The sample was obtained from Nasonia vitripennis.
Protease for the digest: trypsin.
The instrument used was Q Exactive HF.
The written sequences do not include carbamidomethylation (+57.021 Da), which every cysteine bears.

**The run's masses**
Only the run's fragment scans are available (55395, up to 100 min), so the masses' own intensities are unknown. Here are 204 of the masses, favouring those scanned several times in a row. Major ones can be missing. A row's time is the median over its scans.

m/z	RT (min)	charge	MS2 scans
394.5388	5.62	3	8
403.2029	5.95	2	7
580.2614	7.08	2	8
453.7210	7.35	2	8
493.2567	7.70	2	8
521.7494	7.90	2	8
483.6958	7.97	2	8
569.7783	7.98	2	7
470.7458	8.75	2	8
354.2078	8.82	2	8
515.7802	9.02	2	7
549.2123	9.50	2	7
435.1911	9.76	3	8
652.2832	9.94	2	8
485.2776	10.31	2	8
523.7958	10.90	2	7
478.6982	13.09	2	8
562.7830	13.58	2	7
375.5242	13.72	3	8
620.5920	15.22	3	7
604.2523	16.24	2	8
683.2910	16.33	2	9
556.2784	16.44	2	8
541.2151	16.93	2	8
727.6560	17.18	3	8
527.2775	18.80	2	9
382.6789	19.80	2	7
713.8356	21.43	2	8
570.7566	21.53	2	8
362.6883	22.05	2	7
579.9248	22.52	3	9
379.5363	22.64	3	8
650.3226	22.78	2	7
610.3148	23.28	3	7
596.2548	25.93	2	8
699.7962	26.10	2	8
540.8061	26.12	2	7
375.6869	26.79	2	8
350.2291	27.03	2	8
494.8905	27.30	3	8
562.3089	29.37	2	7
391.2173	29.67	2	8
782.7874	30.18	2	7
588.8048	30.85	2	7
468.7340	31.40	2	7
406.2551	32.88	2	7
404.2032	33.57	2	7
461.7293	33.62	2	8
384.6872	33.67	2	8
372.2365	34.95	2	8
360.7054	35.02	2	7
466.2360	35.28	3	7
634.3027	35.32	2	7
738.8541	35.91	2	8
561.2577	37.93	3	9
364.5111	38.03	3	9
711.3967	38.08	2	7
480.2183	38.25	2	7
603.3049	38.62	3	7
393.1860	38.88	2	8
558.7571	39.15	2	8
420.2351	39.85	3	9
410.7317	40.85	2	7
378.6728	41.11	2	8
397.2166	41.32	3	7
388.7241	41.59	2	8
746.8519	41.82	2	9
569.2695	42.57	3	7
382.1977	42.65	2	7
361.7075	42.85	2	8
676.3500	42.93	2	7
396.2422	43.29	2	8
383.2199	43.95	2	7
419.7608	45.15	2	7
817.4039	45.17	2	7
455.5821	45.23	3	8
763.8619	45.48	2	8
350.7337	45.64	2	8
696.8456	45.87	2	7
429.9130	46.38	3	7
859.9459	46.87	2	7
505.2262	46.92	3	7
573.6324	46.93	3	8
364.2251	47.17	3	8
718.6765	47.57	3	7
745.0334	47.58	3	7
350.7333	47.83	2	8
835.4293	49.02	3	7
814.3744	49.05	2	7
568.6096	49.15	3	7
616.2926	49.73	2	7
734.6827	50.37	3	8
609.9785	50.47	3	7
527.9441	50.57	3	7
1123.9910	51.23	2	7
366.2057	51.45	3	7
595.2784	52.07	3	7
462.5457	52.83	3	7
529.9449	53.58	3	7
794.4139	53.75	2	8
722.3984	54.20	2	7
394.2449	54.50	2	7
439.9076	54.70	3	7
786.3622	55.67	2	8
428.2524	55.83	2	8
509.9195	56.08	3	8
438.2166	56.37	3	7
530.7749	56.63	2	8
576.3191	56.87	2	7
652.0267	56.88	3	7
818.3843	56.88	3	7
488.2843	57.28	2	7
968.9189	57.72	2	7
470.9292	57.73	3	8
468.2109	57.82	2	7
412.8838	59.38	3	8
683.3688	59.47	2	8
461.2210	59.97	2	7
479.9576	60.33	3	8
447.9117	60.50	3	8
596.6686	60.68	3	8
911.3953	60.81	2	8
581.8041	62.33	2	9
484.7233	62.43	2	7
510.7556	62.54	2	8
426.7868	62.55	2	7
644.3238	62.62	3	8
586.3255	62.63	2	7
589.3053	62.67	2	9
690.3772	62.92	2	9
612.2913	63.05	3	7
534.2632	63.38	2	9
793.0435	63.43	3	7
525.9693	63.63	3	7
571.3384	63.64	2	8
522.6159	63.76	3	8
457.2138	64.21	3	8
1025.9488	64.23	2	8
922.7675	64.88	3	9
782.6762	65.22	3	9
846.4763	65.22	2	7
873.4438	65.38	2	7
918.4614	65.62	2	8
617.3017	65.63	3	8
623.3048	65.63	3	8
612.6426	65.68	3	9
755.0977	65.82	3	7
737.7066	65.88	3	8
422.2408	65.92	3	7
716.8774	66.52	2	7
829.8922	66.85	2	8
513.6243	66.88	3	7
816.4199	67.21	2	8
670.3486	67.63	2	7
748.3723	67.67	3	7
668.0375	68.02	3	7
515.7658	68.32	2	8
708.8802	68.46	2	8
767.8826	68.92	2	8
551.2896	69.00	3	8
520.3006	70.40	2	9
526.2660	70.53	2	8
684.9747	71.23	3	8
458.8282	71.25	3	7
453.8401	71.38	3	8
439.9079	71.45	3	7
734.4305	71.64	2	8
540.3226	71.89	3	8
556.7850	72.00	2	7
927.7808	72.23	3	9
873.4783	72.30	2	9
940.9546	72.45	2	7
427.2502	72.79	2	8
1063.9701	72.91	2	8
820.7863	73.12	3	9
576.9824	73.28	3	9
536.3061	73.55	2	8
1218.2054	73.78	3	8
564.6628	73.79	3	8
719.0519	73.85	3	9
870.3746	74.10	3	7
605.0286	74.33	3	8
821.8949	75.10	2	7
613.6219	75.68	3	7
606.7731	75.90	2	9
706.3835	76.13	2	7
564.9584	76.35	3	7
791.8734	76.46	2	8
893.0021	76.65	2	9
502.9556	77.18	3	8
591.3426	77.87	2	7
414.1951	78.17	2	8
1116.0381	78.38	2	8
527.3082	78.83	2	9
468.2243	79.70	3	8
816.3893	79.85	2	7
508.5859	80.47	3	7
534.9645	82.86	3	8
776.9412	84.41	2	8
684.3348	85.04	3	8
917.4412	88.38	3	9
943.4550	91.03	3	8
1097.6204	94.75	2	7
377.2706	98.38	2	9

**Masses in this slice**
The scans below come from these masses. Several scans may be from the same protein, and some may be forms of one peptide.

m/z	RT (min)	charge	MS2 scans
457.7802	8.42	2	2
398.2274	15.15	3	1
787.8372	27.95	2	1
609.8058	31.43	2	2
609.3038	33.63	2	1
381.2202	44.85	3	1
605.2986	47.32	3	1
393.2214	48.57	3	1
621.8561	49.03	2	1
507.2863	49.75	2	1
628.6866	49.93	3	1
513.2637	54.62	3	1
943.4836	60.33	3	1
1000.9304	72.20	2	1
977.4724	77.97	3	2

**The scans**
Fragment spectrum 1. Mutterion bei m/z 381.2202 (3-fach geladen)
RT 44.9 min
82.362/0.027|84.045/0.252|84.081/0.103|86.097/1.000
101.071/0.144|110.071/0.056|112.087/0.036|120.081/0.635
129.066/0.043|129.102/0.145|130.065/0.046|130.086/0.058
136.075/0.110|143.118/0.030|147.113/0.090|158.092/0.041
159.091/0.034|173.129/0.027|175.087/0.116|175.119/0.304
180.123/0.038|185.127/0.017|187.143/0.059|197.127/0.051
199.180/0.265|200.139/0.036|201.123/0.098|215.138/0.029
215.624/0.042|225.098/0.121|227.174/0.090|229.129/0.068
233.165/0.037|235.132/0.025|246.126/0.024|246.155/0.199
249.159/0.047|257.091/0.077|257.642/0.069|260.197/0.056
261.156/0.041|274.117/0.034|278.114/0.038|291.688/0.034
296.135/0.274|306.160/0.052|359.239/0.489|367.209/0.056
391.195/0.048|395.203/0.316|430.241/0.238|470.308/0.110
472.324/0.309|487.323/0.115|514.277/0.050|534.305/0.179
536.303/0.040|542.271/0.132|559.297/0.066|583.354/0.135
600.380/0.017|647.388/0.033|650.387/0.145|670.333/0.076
Ion assignments: y_1 = 175.119, y_2 = 246.155, y_3 = 359.239, y_3^2+ = 180.123, y_4 = 472.324, y_5 = 600.380, b_2 = 225.098, b_3 = 296.135, b_4 = 395.203, b_5 = 542.271, b_6 = 670.333, y_1-NH3 = 158.092, y_2-NH3 = 229.129, y_5-NH3 = 583.354, a_4 = 367.209, a_5 = 514.277, internal IA = 185.127, internal II-CO = 199.180, internal II = 227.174, imm. Q-NH3 = 84.045, imm. L/I = 86.097, imm. Q = 101.071, imm. H = 110.071, imm. R-NH3 = 112.087, imm. F = 120.081
Potential peptides:
  SHAVFQIIAR (99%)
Protein: Kinesin-like protein (A0A7M7Q2D2)

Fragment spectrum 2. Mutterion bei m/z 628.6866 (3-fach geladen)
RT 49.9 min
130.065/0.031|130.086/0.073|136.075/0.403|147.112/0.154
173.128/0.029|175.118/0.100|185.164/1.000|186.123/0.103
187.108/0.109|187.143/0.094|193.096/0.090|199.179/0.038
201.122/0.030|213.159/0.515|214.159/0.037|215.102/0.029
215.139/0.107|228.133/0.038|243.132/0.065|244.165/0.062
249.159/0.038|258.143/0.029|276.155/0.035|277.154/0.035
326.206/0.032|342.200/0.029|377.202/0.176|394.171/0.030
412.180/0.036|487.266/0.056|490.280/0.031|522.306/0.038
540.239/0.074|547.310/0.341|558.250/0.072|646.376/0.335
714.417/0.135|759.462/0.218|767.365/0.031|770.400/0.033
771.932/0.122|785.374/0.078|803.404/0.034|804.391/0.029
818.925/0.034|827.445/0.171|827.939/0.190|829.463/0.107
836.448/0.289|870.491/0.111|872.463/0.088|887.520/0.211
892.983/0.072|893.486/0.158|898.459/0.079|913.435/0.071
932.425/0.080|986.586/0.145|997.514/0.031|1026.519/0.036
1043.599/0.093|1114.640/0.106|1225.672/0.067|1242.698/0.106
Ion assignments: y_1 = 147.112, y_2 = 276.155, y_3 = 377.202, y_4 = 490.280, y_5 = 547.310, y_6 = 646.376, y_7 = 759.462, y_8 = 887.520, y_9 = 986.586, y_10 = 1114.640, y_11 = 1242.698, y_13^2+ = 714.417, y_14^2+ = 771.932, y_15^2+ = 836.448, y_16^2+ = 892.983, b_2 = 213.159, b_3 = 342.200, b_7 = 770.400, b_8 = 898.459, b_9 = 997.514, y_1-NH3 = 130.086, y_2-H2O = 258.143, y_8-NH3 = 870.491, y_11-NH3 = 1225.672, y_15-H2O^2+ = 827.445, y_15-NH3^2+ = 827.939, a_2 = 185.164, internal GK = 186.123, internal LT-CO = 187.143, internal LT = 215.139, internal QV = 228.133, internal LE = 243.132
Potential peptides:
  VLEDGKQQVQIVGLTEK (99%)
Protein: Kinesin-like protein (A0A7M7Q2D2)

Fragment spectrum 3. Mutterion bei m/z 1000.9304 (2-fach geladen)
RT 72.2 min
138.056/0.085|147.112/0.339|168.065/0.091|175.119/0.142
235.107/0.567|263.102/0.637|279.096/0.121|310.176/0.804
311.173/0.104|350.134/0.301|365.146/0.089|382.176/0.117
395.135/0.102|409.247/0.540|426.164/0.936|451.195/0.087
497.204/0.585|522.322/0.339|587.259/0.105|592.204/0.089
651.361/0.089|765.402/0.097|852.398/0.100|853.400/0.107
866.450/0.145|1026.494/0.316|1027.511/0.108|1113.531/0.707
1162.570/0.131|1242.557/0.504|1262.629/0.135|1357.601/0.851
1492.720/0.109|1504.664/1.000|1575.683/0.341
Ion assignments: y_1 = 147.112, y_2 = 310.176, y_3 = 409.247, y_4 = 522.322, y_5 = 651.361, y_6 = 765.402, y_7 = 866.450, y_8 = 1026.494, y_9 = 1113.531, y_10 = 1242.557, y_11 = 1357.601, y_12 = 1504.664, y_13 = 1575.683, b_2 = 263.102, b_3 = 426.164, b_4 = 497.204, a_2 = 235.107, internal DY = 279.096, internal DYA = 350.134, internal YAF = 382.176
Potential peptides:
  FDYAFDESCTNEIVYK (99%)
Protein: Kinesin-like protein (A0A7M7Q2D2)

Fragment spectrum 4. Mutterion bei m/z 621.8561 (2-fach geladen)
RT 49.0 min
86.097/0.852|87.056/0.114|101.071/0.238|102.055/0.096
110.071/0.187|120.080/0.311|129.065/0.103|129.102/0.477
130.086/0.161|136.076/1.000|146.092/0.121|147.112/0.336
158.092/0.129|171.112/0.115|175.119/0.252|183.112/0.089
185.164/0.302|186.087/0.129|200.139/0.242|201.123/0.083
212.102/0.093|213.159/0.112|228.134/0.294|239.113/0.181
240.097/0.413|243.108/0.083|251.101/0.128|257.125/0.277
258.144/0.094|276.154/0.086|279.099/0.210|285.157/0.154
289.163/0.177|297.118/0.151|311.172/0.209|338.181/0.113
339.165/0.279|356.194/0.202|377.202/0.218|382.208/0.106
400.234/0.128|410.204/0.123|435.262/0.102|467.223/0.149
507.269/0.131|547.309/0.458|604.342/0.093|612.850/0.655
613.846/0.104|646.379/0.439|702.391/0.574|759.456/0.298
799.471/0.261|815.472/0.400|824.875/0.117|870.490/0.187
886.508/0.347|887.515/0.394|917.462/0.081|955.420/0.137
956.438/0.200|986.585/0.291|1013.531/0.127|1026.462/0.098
Relative to scan 2, the neutral mass is about 641.34 Da lighter. Shared peaks include scan 2's y_1, y_2, y_3, y_5, y_6, y_7, y_8 and y_9. Moved by the same mass: scan 2's b_8 to 257.125 (b_2 here).
Ion assignments: y_1 = 147.112, y_2 = 276.154, y_3 = 377.202, y_5 = 547.309, y_6 = 646.379, y_7 = 759.456, y_8 = 887.515, y_9 = 986.585, b_2 = 257.125, b_3 = 356.194, y_1-H2O = 129.102, y_1-NH3 = 130.086, y_2-H2O = 258.144, y_8-NH3 = 870.490, y_8-H2O^2+ = 435.262, b_2-H2O = 239.113, b_2-NH3 = 240.097, b_3-H2O = 338.181, b_3-NH3 = 339.165, b_4-NH3 = 467.223, a_1 = 101.071, prec-H2O^2+ = 612.850, internal IV-CO = 185.164, internal QV-CO = 200.139, internal IV = 213.159, internal QV = 228.134, imm. L/I = 86.097, imm. E = 102.055
Potential peptides:
  QQVQIVGLTEK (99%)
Protein: Kinesin-like protein (A0A7M7Q2D2)
Probably co-isolated: LGNAAISLNVNR, charge 2, m/z 621.35; its peaks: b_2 = 171.112, y_1 = 175.119, b_3 = 285.157, y_2 = 289.163, y_6 = 702.391, y_7 = 815.472, y_8 = 886.508

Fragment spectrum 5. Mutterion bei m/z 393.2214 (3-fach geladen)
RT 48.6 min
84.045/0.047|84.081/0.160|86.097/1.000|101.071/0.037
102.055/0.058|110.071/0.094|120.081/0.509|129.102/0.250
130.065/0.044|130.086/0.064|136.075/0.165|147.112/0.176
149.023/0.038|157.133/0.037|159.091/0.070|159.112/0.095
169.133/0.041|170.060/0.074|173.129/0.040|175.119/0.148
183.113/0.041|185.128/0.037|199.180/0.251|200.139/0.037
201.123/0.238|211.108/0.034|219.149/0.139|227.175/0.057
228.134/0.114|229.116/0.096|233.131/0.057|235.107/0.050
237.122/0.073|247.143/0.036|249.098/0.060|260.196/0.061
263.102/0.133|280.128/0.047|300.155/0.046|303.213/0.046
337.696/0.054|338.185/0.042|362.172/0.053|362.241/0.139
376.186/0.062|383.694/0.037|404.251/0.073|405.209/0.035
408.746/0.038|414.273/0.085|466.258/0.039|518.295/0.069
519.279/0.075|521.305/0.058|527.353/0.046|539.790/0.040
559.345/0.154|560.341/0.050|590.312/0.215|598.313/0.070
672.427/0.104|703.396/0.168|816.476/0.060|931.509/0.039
Ion assignments: y_1 = 147.112, y_3 = 404.251, y_4 = 519.279, y_5 = 590.312, y_6 = 703.396, y_7 = 816.476, y_7^2+ = 408.746, y_8 = 931.509, y_8^2+ = 466.258, y_9^2+ = 539.790, b_2 = 247.143, b_3 = 362.172, y_1-H2O = 129.102, y_1-NH3 = 130.086, a_2 = 219.149, internal LA-CO = 157.133, internal LA = 185.128, internal LL-CO = 199.180, internal DL-CO = 201.123, internal LL = 227.175, internal DL = 229.116, internal FD-CO = 235.107, internal FD = 263.102, internal LAD = 300.155, internal FDL = 376.186, imm. E-H2O = 84.045, imm. K-NH3 = 84.081, imm. L/I = 86.097, imm. E = 102.055, imm. F = 120.081
Potential peptides:
  VFDLLADKEK (99%)
Protein: Kinesin-like protein (A0A7M7Q2D2)

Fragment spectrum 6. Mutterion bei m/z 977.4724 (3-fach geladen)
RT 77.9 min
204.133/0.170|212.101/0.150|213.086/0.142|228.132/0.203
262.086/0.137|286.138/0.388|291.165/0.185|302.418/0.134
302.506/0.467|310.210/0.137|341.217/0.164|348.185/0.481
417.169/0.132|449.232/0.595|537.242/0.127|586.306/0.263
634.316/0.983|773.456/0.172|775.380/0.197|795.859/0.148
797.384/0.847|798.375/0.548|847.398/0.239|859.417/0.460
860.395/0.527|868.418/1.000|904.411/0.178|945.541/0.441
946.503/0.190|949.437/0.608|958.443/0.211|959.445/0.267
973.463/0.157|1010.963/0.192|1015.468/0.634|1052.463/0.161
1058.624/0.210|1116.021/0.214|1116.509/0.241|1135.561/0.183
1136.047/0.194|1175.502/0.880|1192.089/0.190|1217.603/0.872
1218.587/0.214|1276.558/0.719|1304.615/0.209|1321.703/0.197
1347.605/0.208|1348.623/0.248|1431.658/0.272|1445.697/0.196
Ion assignments: y_2 = 204.133, y_3 = 291.165, y_4 = 348.185, y_5 = 449.232, y_7 = 634.316, y_8 = 797.384, y_9 = 868.418, y_10 = 1015.468, y_11 = 1175.502, y_12 = 1276.558, y_13 = 1347.605, b_7 = 773.456, b_9 = 945.541, b_10 = 1058.624, internal TC = 262.086, internal PLV = 310.210
Potential peptides:
  YTAKPLVATIFDGGM[+15.9949]ATCFAYGQTGSGK as its M+2 isotope (99%)
Protein: Kinesin-like protein (A0A7M7Q2D2)

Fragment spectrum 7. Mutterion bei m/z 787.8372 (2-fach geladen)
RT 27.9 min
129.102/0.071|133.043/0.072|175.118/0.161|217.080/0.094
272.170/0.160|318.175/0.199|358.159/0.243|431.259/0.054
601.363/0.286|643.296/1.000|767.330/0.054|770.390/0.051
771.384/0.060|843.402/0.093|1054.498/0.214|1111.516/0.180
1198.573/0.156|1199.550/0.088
Ion assignments: y_1 = 175.118, y_2 = 272.170, y_5 = 643.296, y_7 = 843.402, y_9 = 1054.498, y_10 = 1111.516, y_11 = 1198.573, b_2 = 217.080, imm. C(cam) = 133.043
Potential peptides:
  SECSGPNSLPCNPR (99%)
Protein: Uncharacterized protein (A0A7M7H737)

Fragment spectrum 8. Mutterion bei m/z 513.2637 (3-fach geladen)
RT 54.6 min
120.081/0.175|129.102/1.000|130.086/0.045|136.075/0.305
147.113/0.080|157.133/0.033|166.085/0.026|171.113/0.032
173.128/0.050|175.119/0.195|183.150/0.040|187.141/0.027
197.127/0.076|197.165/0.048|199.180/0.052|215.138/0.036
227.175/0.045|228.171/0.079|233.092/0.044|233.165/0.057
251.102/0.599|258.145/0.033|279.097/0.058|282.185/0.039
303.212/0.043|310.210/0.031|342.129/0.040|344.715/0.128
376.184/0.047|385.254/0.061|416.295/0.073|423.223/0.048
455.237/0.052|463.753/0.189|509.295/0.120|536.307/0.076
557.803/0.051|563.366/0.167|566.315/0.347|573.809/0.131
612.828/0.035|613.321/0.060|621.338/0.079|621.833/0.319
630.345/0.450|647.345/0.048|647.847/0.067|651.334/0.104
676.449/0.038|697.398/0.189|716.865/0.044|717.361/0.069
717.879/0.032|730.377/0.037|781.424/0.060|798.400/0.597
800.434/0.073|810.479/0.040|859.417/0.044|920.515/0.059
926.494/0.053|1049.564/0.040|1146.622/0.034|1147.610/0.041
Ion assignments: y_1 = 175.119, y_3 = 385.254, y_5^2+ = 344.715, y_8^2+ = 509.295, y_9^2+ = 566.315, y_10^2+ = 630.345, b_2 = 279.097, y_6-NH3 = 800.434, y_9-NH3^2+ = 557.803, y_10-H2O^2+ = 621.338, y_10-NH3^2+ = 621.833, a_2 = 251.102, imm. F = 120.081, imm. Y = 136.075
Potential peptides:
  DYQNSIEFRPLR (99%)
Protein: Kinesin-like protein (A0A7M7Q2D2)
Probably co-isolated: KIFPEDEIFLKR, charge 3, m/z 512.29; its peaks: y_2 = 303.212, y_3 = 416.295, y_4 = 563.366, y_5 = 676.449, b_6 = 730.377, b_7 = 859.417, y_7 = 920.515, y_8 = 1049.564

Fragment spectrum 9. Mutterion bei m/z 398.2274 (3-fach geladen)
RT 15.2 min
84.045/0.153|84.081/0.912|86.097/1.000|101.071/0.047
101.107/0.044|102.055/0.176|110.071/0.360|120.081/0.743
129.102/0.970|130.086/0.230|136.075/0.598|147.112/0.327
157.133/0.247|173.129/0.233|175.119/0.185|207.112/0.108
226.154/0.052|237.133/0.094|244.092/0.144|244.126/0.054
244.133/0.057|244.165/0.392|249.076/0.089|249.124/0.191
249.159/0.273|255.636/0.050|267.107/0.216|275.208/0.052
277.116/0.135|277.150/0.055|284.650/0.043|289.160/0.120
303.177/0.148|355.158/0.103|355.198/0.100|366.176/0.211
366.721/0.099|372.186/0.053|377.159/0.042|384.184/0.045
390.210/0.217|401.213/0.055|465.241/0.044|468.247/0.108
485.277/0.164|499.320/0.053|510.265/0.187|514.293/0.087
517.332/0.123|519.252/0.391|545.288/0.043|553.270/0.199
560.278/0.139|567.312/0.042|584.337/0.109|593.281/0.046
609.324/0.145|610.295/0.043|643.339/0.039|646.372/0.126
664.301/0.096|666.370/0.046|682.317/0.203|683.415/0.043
Ion assignments: y_1 = 147.112, y_2 = 244.165, y_4 = 510.265, y_4^2+ = 255.636, y_5 = 609.324, b_2 = 244.126, b_3 = 372.186, b_4 = 485.277, b_5 = 584.337, b_6 = 683.415, y_1-H2O = 129.102, y_1-NH3 = 130.086, y_2-H2O = 226.154, y_3-H2O = 355.198, b_3-NH3 = 355.158, b_4-NH3 = 468.247, b_5-NH3 = 567.312, b_6-NH3 = 666.370, a_1 = 101.107, internal VHE = 366.176, internal VVHE = 465.241, imm. E-H2O = 84.045, imm. K-NH3 = 84.081, imm. L/I = 86.097, imm. Q = 101.071, imm. E = 102.055, imm. H = 110.071
Potential peptides:
  KDQIVVHEPK (99%)
Protein: Kinesin-like protein (A0A7M7Q2D2)
Probably co-isolated: KGSQIEYTGGR, charge 3, m/z 399.21; its peaks: y_1 = 175.119, y_3 = 289.160, y_4 = 390.210, b_4 = 401.213, b_5 = 514.293, y_5 = 553.270, b_6 = 643.339, y_6 = 682.317

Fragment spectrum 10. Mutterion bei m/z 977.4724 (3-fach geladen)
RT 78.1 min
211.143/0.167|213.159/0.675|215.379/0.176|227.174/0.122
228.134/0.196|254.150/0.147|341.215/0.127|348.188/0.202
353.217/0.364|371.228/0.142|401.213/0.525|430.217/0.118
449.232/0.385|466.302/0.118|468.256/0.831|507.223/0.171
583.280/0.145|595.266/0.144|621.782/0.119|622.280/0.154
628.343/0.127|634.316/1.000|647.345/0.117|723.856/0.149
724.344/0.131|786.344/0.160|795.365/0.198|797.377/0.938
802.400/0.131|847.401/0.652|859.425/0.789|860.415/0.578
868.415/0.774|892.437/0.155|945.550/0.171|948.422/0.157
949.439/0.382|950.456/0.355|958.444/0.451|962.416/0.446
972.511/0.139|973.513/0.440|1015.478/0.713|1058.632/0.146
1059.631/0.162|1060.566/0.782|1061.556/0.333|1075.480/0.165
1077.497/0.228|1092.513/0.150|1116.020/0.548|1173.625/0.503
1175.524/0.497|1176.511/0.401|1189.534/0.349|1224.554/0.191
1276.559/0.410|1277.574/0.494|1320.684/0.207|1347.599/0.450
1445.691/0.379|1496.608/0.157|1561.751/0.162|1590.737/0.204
Ion assignments: y_4 = 348.188, y_5 = 449.232, y_7 = 634.316, y_8 = 797.377, y_9 = 868.415, y_10 = 1015.478, y_11 = 1175.524, y_12 = 1276.559, y_13 = 1347.599, b_9 = 945.550, b_10 = 1058.632, y_24-NH3^2+ = 1224.554, b_10 13C = 1059.631
Potential peptides:
  YTAKPLVATIFDGGM[+15.9949]ATCFAYGQTGSGK as its M+2 isotope (90%)
Protein: Kinesin-like protein (A0A7M7Q2D2)

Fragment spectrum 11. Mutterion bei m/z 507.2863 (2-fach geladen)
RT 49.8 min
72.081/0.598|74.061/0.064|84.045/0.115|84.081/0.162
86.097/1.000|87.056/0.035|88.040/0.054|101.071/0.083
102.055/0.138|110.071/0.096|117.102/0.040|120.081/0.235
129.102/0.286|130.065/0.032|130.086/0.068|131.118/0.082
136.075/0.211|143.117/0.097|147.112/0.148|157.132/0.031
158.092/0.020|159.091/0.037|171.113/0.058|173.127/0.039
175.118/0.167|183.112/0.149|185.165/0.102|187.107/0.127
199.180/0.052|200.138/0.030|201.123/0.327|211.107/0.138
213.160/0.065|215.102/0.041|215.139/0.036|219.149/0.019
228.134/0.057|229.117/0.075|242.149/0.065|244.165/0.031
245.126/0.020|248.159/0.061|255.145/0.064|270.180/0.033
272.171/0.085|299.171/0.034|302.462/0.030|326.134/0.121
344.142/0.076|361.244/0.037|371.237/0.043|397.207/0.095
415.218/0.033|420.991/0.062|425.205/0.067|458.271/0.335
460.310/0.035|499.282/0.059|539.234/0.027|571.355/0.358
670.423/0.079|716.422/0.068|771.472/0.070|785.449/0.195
Ion assignments: y_1 = 175.118, y_2 = 272.171, y_3 = 371.237, y_4 = 458.271, y_5 = 571.355, y_6 = 670.423, y_7 = 785.449, b_2 = 229.117, b_3 = 344.142, y_1-NH3 = 158.092, y_2-NH3 = 255.145, b_2-H2O = 211.107, b_3-H2O = 326.134, b_4-H2O = 425.205, a_1 = 102.055, a_2 = 201.123, internal VI-CO = 185.165, internal SV = 187.107, internal VI = 213.160, internal VD = 215.102, internal DVIS = 415.218, imm. V = 72.081, imm. E-H2O = 84.045, imm. L/I = 86.097, imm. D = 88.040
Potential peptides:
  EVDVISVPR (99%)
Protein: Kinesin-like protein (A0A7M7Q2D2)

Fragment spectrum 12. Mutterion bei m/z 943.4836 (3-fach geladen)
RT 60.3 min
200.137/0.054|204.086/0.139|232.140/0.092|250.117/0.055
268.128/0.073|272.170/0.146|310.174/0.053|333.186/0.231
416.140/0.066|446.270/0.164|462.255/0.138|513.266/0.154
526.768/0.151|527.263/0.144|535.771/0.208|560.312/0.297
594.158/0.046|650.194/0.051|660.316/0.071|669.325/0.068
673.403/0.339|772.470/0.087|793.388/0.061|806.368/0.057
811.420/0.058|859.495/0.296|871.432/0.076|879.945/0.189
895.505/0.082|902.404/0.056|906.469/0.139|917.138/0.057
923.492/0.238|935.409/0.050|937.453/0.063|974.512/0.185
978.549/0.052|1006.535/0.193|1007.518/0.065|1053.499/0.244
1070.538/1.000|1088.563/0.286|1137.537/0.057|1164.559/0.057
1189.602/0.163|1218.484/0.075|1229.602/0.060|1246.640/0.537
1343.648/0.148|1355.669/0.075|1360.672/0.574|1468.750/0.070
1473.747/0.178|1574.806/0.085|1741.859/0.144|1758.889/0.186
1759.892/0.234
Ion assignments: y_2 = 232.140, y_3 = 333.186, y_4 = 446.270, y_5 = 560.312, y_6 = 673.403, y_7 = 772.470, y_8 = 859.495, y_9 = 974.512, y_10 = 1088.563, y_11 = 1189.602, y_12 = 1246.640, y_13 = 1360.672, y_14 = 1473.747, y_15 = 1574.806, y_17 = 1758.889, y_17^2+ = 879.945, b_8 = 923.492, b_8^2+ = 462.255, b_9 = 1070.538, b_9^2+ = 535.771, b_12 = 1355.669, b_13 = 1468.750, y_12-NH3 = 1229.602, y_13-NH3 = 1343.648, y_17-NH3 = 1741.859, y_17-NH3^2+ = 871.432, b_7-NH3 = 793.388, b_8-NH3 = 906.469, b_9-CH4SO = 1006.535, b_9-NH3 = 1053.499, b_9-H2O^2+ = 526.768, b_9-NH3^2+ = 527.263, b_12-H2O^2+ = 669.325, a_2 = 200.137, a_8 = 895.505, internal PSTLN = 513.266, y_17 13C = 1759.892
Potential peptides:
  QVNRPTNIM[+15.9949]PSTLNGTNDSVLNLTGR (99%)
Protein: Kinesin-like protein (A0A7M7Q2D2)

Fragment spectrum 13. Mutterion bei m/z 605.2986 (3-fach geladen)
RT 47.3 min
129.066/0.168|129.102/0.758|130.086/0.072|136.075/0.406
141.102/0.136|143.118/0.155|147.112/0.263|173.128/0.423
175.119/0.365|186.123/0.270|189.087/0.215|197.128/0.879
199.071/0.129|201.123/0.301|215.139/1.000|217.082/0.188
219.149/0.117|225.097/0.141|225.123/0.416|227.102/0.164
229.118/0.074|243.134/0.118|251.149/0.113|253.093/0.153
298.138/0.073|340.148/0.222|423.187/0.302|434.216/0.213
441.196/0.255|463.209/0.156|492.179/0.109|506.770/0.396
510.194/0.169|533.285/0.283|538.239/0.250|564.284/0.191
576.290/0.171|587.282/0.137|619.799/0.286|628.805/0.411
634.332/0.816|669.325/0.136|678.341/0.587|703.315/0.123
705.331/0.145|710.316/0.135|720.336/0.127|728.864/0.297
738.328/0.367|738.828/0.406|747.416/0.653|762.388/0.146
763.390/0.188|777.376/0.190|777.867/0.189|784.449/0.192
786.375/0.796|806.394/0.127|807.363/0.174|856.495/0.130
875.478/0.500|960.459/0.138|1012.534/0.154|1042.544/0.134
Ion assignments: y_1 = 175.119, y_3 = 434.216, y_4 = 533.285, y_5 = 634.332, y_6 = 747.416, y_7 = 875.478, y_8 = 1012.534, y_8^2+ = 506.770, y_9^2+ = 564.284, y_10^2+ = 628.805, y_11^2+ = 678.341, y_12^2+ = 728.864, y_13^2+ = 786.375, b_2 = 243.134, y_10-H2O^2+ = 619.799, y_13-H2O^2+ = 777.376, y_13-NH3^2+ = 777.867, b_2-H2O = 225.123, b_3-H2O = 340.148, b_4-H2O = 441.196, a_2 = 215.139, internal TV-CO = 173.128, internal DT-CO = 189.087, internal DT-H2O = 199.071, internal TV = 201.123, internal DT = 217.082, internal DH-CO = 225.097, internal ID = 229.118, internal DH = 253.093, internal EDHQ = 510.194
Potential peptides:
  EIDTVEDHQITVCVR (99%)
Protein: Kinesin-like protein (A0A7M7Q2D2)

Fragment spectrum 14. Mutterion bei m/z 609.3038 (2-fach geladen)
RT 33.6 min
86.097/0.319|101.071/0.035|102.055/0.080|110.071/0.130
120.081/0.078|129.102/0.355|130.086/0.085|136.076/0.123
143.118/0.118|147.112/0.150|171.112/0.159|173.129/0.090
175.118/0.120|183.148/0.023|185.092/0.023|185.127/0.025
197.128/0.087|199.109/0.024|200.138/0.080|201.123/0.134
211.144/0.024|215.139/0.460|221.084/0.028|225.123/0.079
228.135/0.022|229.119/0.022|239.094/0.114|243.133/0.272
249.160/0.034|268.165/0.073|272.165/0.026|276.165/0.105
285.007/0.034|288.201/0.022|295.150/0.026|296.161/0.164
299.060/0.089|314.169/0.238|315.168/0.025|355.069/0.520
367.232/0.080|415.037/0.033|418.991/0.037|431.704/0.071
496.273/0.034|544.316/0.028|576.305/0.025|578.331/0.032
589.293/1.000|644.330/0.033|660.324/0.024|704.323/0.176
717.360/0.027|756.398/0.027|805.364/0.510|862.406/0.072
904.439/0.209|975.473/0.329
Ion assignments: y_1 = 175.118, y_2 = 276.165, y_5 = 589.293, y_5^2+ = 295.150, y_6 = 704.323, y_7 = 805.364, y_8 = 904.439, y_9 = 975.473, b_2 = 243.133, b_3 = 314.169, b_2-H2O = 225.123, b_3-H2O = 296.161, b_5-H2O = 496.273, a_1 = 102.055, a_2 = 215.139, internal AV-CO = 143.118, internal AV = 171.112, internal VT-CO = 173.129, internal PS = 185.092, internal LA = 185.127, internal VT = 201.123, imm. L/I = 86.097
Potential peptides:
  ELAVTDPSETR (99%)
Protein: Kinesin-like protein (A0A7M7Q2D2)

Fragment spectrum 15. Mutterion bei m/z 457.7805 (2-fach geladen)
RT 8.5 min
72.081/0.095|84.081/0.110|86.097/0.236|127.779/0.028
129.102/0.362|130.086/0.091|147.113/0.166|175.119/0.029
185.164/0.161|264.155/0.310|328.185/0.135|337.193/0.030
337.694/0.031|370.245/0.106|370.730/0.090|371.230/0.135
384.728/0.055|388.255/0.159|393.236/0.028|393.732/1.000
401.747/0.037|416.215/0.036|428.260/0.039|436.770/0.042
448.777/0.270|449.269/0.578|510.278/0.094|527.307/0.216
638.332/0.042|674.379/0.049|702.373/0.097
Ion assignments: y_1 = 147.113, y_4 = 388.255, y_7^2+ = 393.732, b_4 = 527.307, b_4^2+ = 264.155, b_6^2+ = 328.185, b_7^2+ = 384.728, y_1-H2O = 129.102, y_1-NH3 = 130.086, y_4-H2O = 370.245, y_4-NH3 = 371.230, b_4-NH3 = 510.278, b_6-NH3 = 638.332, prec-H2O^2+ = 448.777, prec-NH3^2+ = 449.269, imm. K-NH3 = 84.081, imm. L/I = 86.097
Potential peptides:
  KRQNGALK (45%)
Protein: protein-histidine N-methyltransferase (A0A7M7IUH5), if the peptide is right

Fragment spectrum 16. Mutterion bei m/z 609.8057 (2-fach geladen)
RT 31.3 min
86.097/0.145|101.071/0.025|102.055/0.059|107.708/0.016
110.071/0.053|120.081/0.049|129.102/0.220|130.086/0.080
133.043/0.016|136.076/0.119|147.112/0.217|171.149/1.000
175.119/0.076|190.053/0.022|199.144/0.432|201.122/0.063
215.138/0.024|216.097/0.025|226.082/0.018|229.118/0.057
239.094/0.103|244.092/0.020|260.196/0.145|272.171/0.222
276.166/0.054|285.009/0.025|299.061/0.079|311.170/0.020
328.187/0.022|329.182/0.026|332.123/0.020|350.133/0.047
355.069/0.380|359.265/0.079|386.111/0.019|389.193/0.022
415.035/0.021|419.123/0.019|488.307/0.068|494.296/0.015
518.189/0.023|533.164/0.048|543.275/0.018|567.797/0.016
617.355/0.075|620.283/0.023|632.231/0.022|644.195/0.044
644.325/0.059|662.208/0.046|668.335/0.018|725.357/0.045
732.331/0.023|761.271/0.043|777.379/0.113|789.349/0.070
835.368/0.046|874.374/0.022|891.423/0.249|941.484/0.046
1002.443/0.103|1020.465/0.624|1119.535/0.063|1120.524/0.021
Ion assignments: y_1 = 147.112, y_2 = 260.196, y_3 = 359.265, y_4 = 488.307, y_5 = 617.355, y_6 = 777.379, y_6^2+ = 389.193, y_7 = 891.423, y_8 = 1020.465, y_9 = 1119.535, b_2 = 199.144, b_3 = 328.187, y_1-H2O = 129.102, y_1-NH3 = 130.086, a_2 = 171.149, internal VE-CO = 201.122, internal EN-CO = 216.097, internal EN-H2O = 226.082, internal VE = 229.118, internal EN = 244.092, internal CEE = 419.123, internal CEEV = 518.189, internal ENCE = 533.164, imm. L/I = 86.097, imm. E = 102.055, imm. C(cam) = 133.043
Potential peptides:
  VVENCEEVLK (99%)
Protein: Kinesin-like protein (A0A7M7Q2D2)

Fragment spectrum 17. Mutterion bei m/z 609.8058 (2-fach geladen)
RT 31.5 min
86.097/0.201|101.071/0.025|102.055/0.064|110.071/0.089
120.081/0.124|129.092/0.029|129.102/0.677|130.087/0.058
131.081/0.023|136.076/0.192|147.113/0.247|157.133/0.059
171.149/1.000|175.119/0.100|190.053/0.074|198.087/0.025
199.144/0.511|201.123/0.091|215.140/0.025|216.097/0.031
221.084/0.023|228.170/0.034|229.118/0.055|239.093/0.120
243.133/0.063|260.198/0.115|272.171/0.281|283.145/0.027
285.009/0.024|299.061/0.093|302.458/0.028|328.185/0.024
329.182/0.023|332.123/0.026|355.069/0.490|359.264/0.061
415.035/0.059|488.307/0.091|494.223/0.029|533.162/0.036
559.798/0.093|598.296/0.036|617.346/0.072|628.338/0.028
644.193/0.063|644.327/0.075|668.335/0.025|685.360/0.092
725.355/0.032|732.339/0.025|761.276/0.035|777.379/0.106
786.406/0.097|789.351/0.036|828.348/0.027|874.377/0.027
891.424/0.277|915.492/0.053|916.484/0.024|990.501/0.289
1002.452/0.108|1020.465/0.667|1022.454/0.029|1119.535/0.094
Same precursor as scan 16 and at about the same time. Recurring here: that scan's y_2, y_3, y_4, y_5, y_6, y_7, y_8 and y_9.
Ion assignments: y_1 = 147.113, y_2 = 260.198, y_3 = 359.264, y_4 = 488.307, y_5 = 617.346, y_6 = 777.379, y_7 = 891.424, y_8 = 1020.465, y_9 = 1119.535, b_2 = 199.144, b_3 = 328.185, y_1-H2O = 129.102, y_1-NH3 = 130.087, y_8-H2O = 1002.452, a_2 = 171.149, internal VE-CO = 201.123, internal VE = 229.118, internal ENCE = 533.162, imm. L/I = 86.097, imm. E = 102.055
Potential peptides:
  VVENCEEVLK (99%)
Protein: Kinesin-like protein (A0A7M7Q2D2)
Probably co-isolated: VKGFTGPDQLR, charge 2, m/z 609.34; its peaks: y_1 = 175.119, b_2 = 228.170, y_5 = 628.338, y_6 = 685.360, y_7 = 786.406, y_9 = 990.501

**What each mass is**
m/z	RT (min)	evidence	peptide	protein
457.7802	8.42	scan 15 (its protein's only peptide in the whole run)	KRQNGALK (only a guess)	protein-histidine N-methyltransferase (A0A7M7IUH5), if the peptide is right (rests on one peptide)
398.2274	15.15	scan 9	KDQIVVHEPK	Kinesin-like protein (A0A7M7Q2D2)
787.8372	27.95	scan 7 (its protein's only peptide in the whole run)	SECSGPNSLPCNPR	Uncharacterized protein (A0A7M7H737) (rests on one peptide)
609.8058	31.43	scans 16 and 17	VVENCEEVLK	Kinesin-like protein (A0A7M7Q2D2)
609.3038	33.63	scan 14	ELAVTDPSETR	Kinesin-like protein (A0A7M7Q2D2)
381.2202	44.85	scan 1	SHAVFQIIAR	Kinesin-like protein (A0A7M7Q2D2)
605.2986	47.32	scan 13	EIDTVEDHQITVCVR	Kinesin-like protein (A0A7M7Q2D2)
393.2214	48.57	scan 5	VFDLLADKEK	Kinesin-like protein (A0A7M7Q2D2)
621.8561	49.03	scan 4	QQVQIVGLTEK	Kinesin-like protein (A0A7M7Q2D2)
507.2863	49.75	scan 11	EVDVISVPR	Kinesin-like protein (A0A7M7Q2D2)
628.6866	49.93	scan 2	VLEDGKQQVQIVGLTEK	Kinesin-like protein (A0A7M7Q2D2)
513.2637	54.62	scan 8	DYQNSIEFRPLR	Kinesin-like protein (A0A7M7Q2D2)
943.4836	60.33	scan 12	QVNRPTNIM[+15.9949]PSTLNGTNDSVLNLTGR	Kinesin-like protein (A0A7M7Q2D2)
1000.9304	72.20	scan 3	FDYAFDESCTNEIVYK	Kinesin-like protein (A0A7M7Q2D2)
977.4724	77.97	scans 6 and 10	YTAKPLVATIFDGGM[+15.9949]ATCFAYGQTGSGK as its M+2 isotope	Kinesin-like protein (A0A7M7Q2D2)

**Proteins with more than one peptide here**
- Scans 1, 2, 3, 4, 5, 6, 8, 9, 10, 11, 12, 13, 14, 16 and 17: 13 peptides of Kinesin-like protein (A0A7M7Q2D2). These scans cover residues 106-131, 223-249, 262-280, 296-339, 394-403, 406-432, 455-464 and 574-584 of its 725 residues.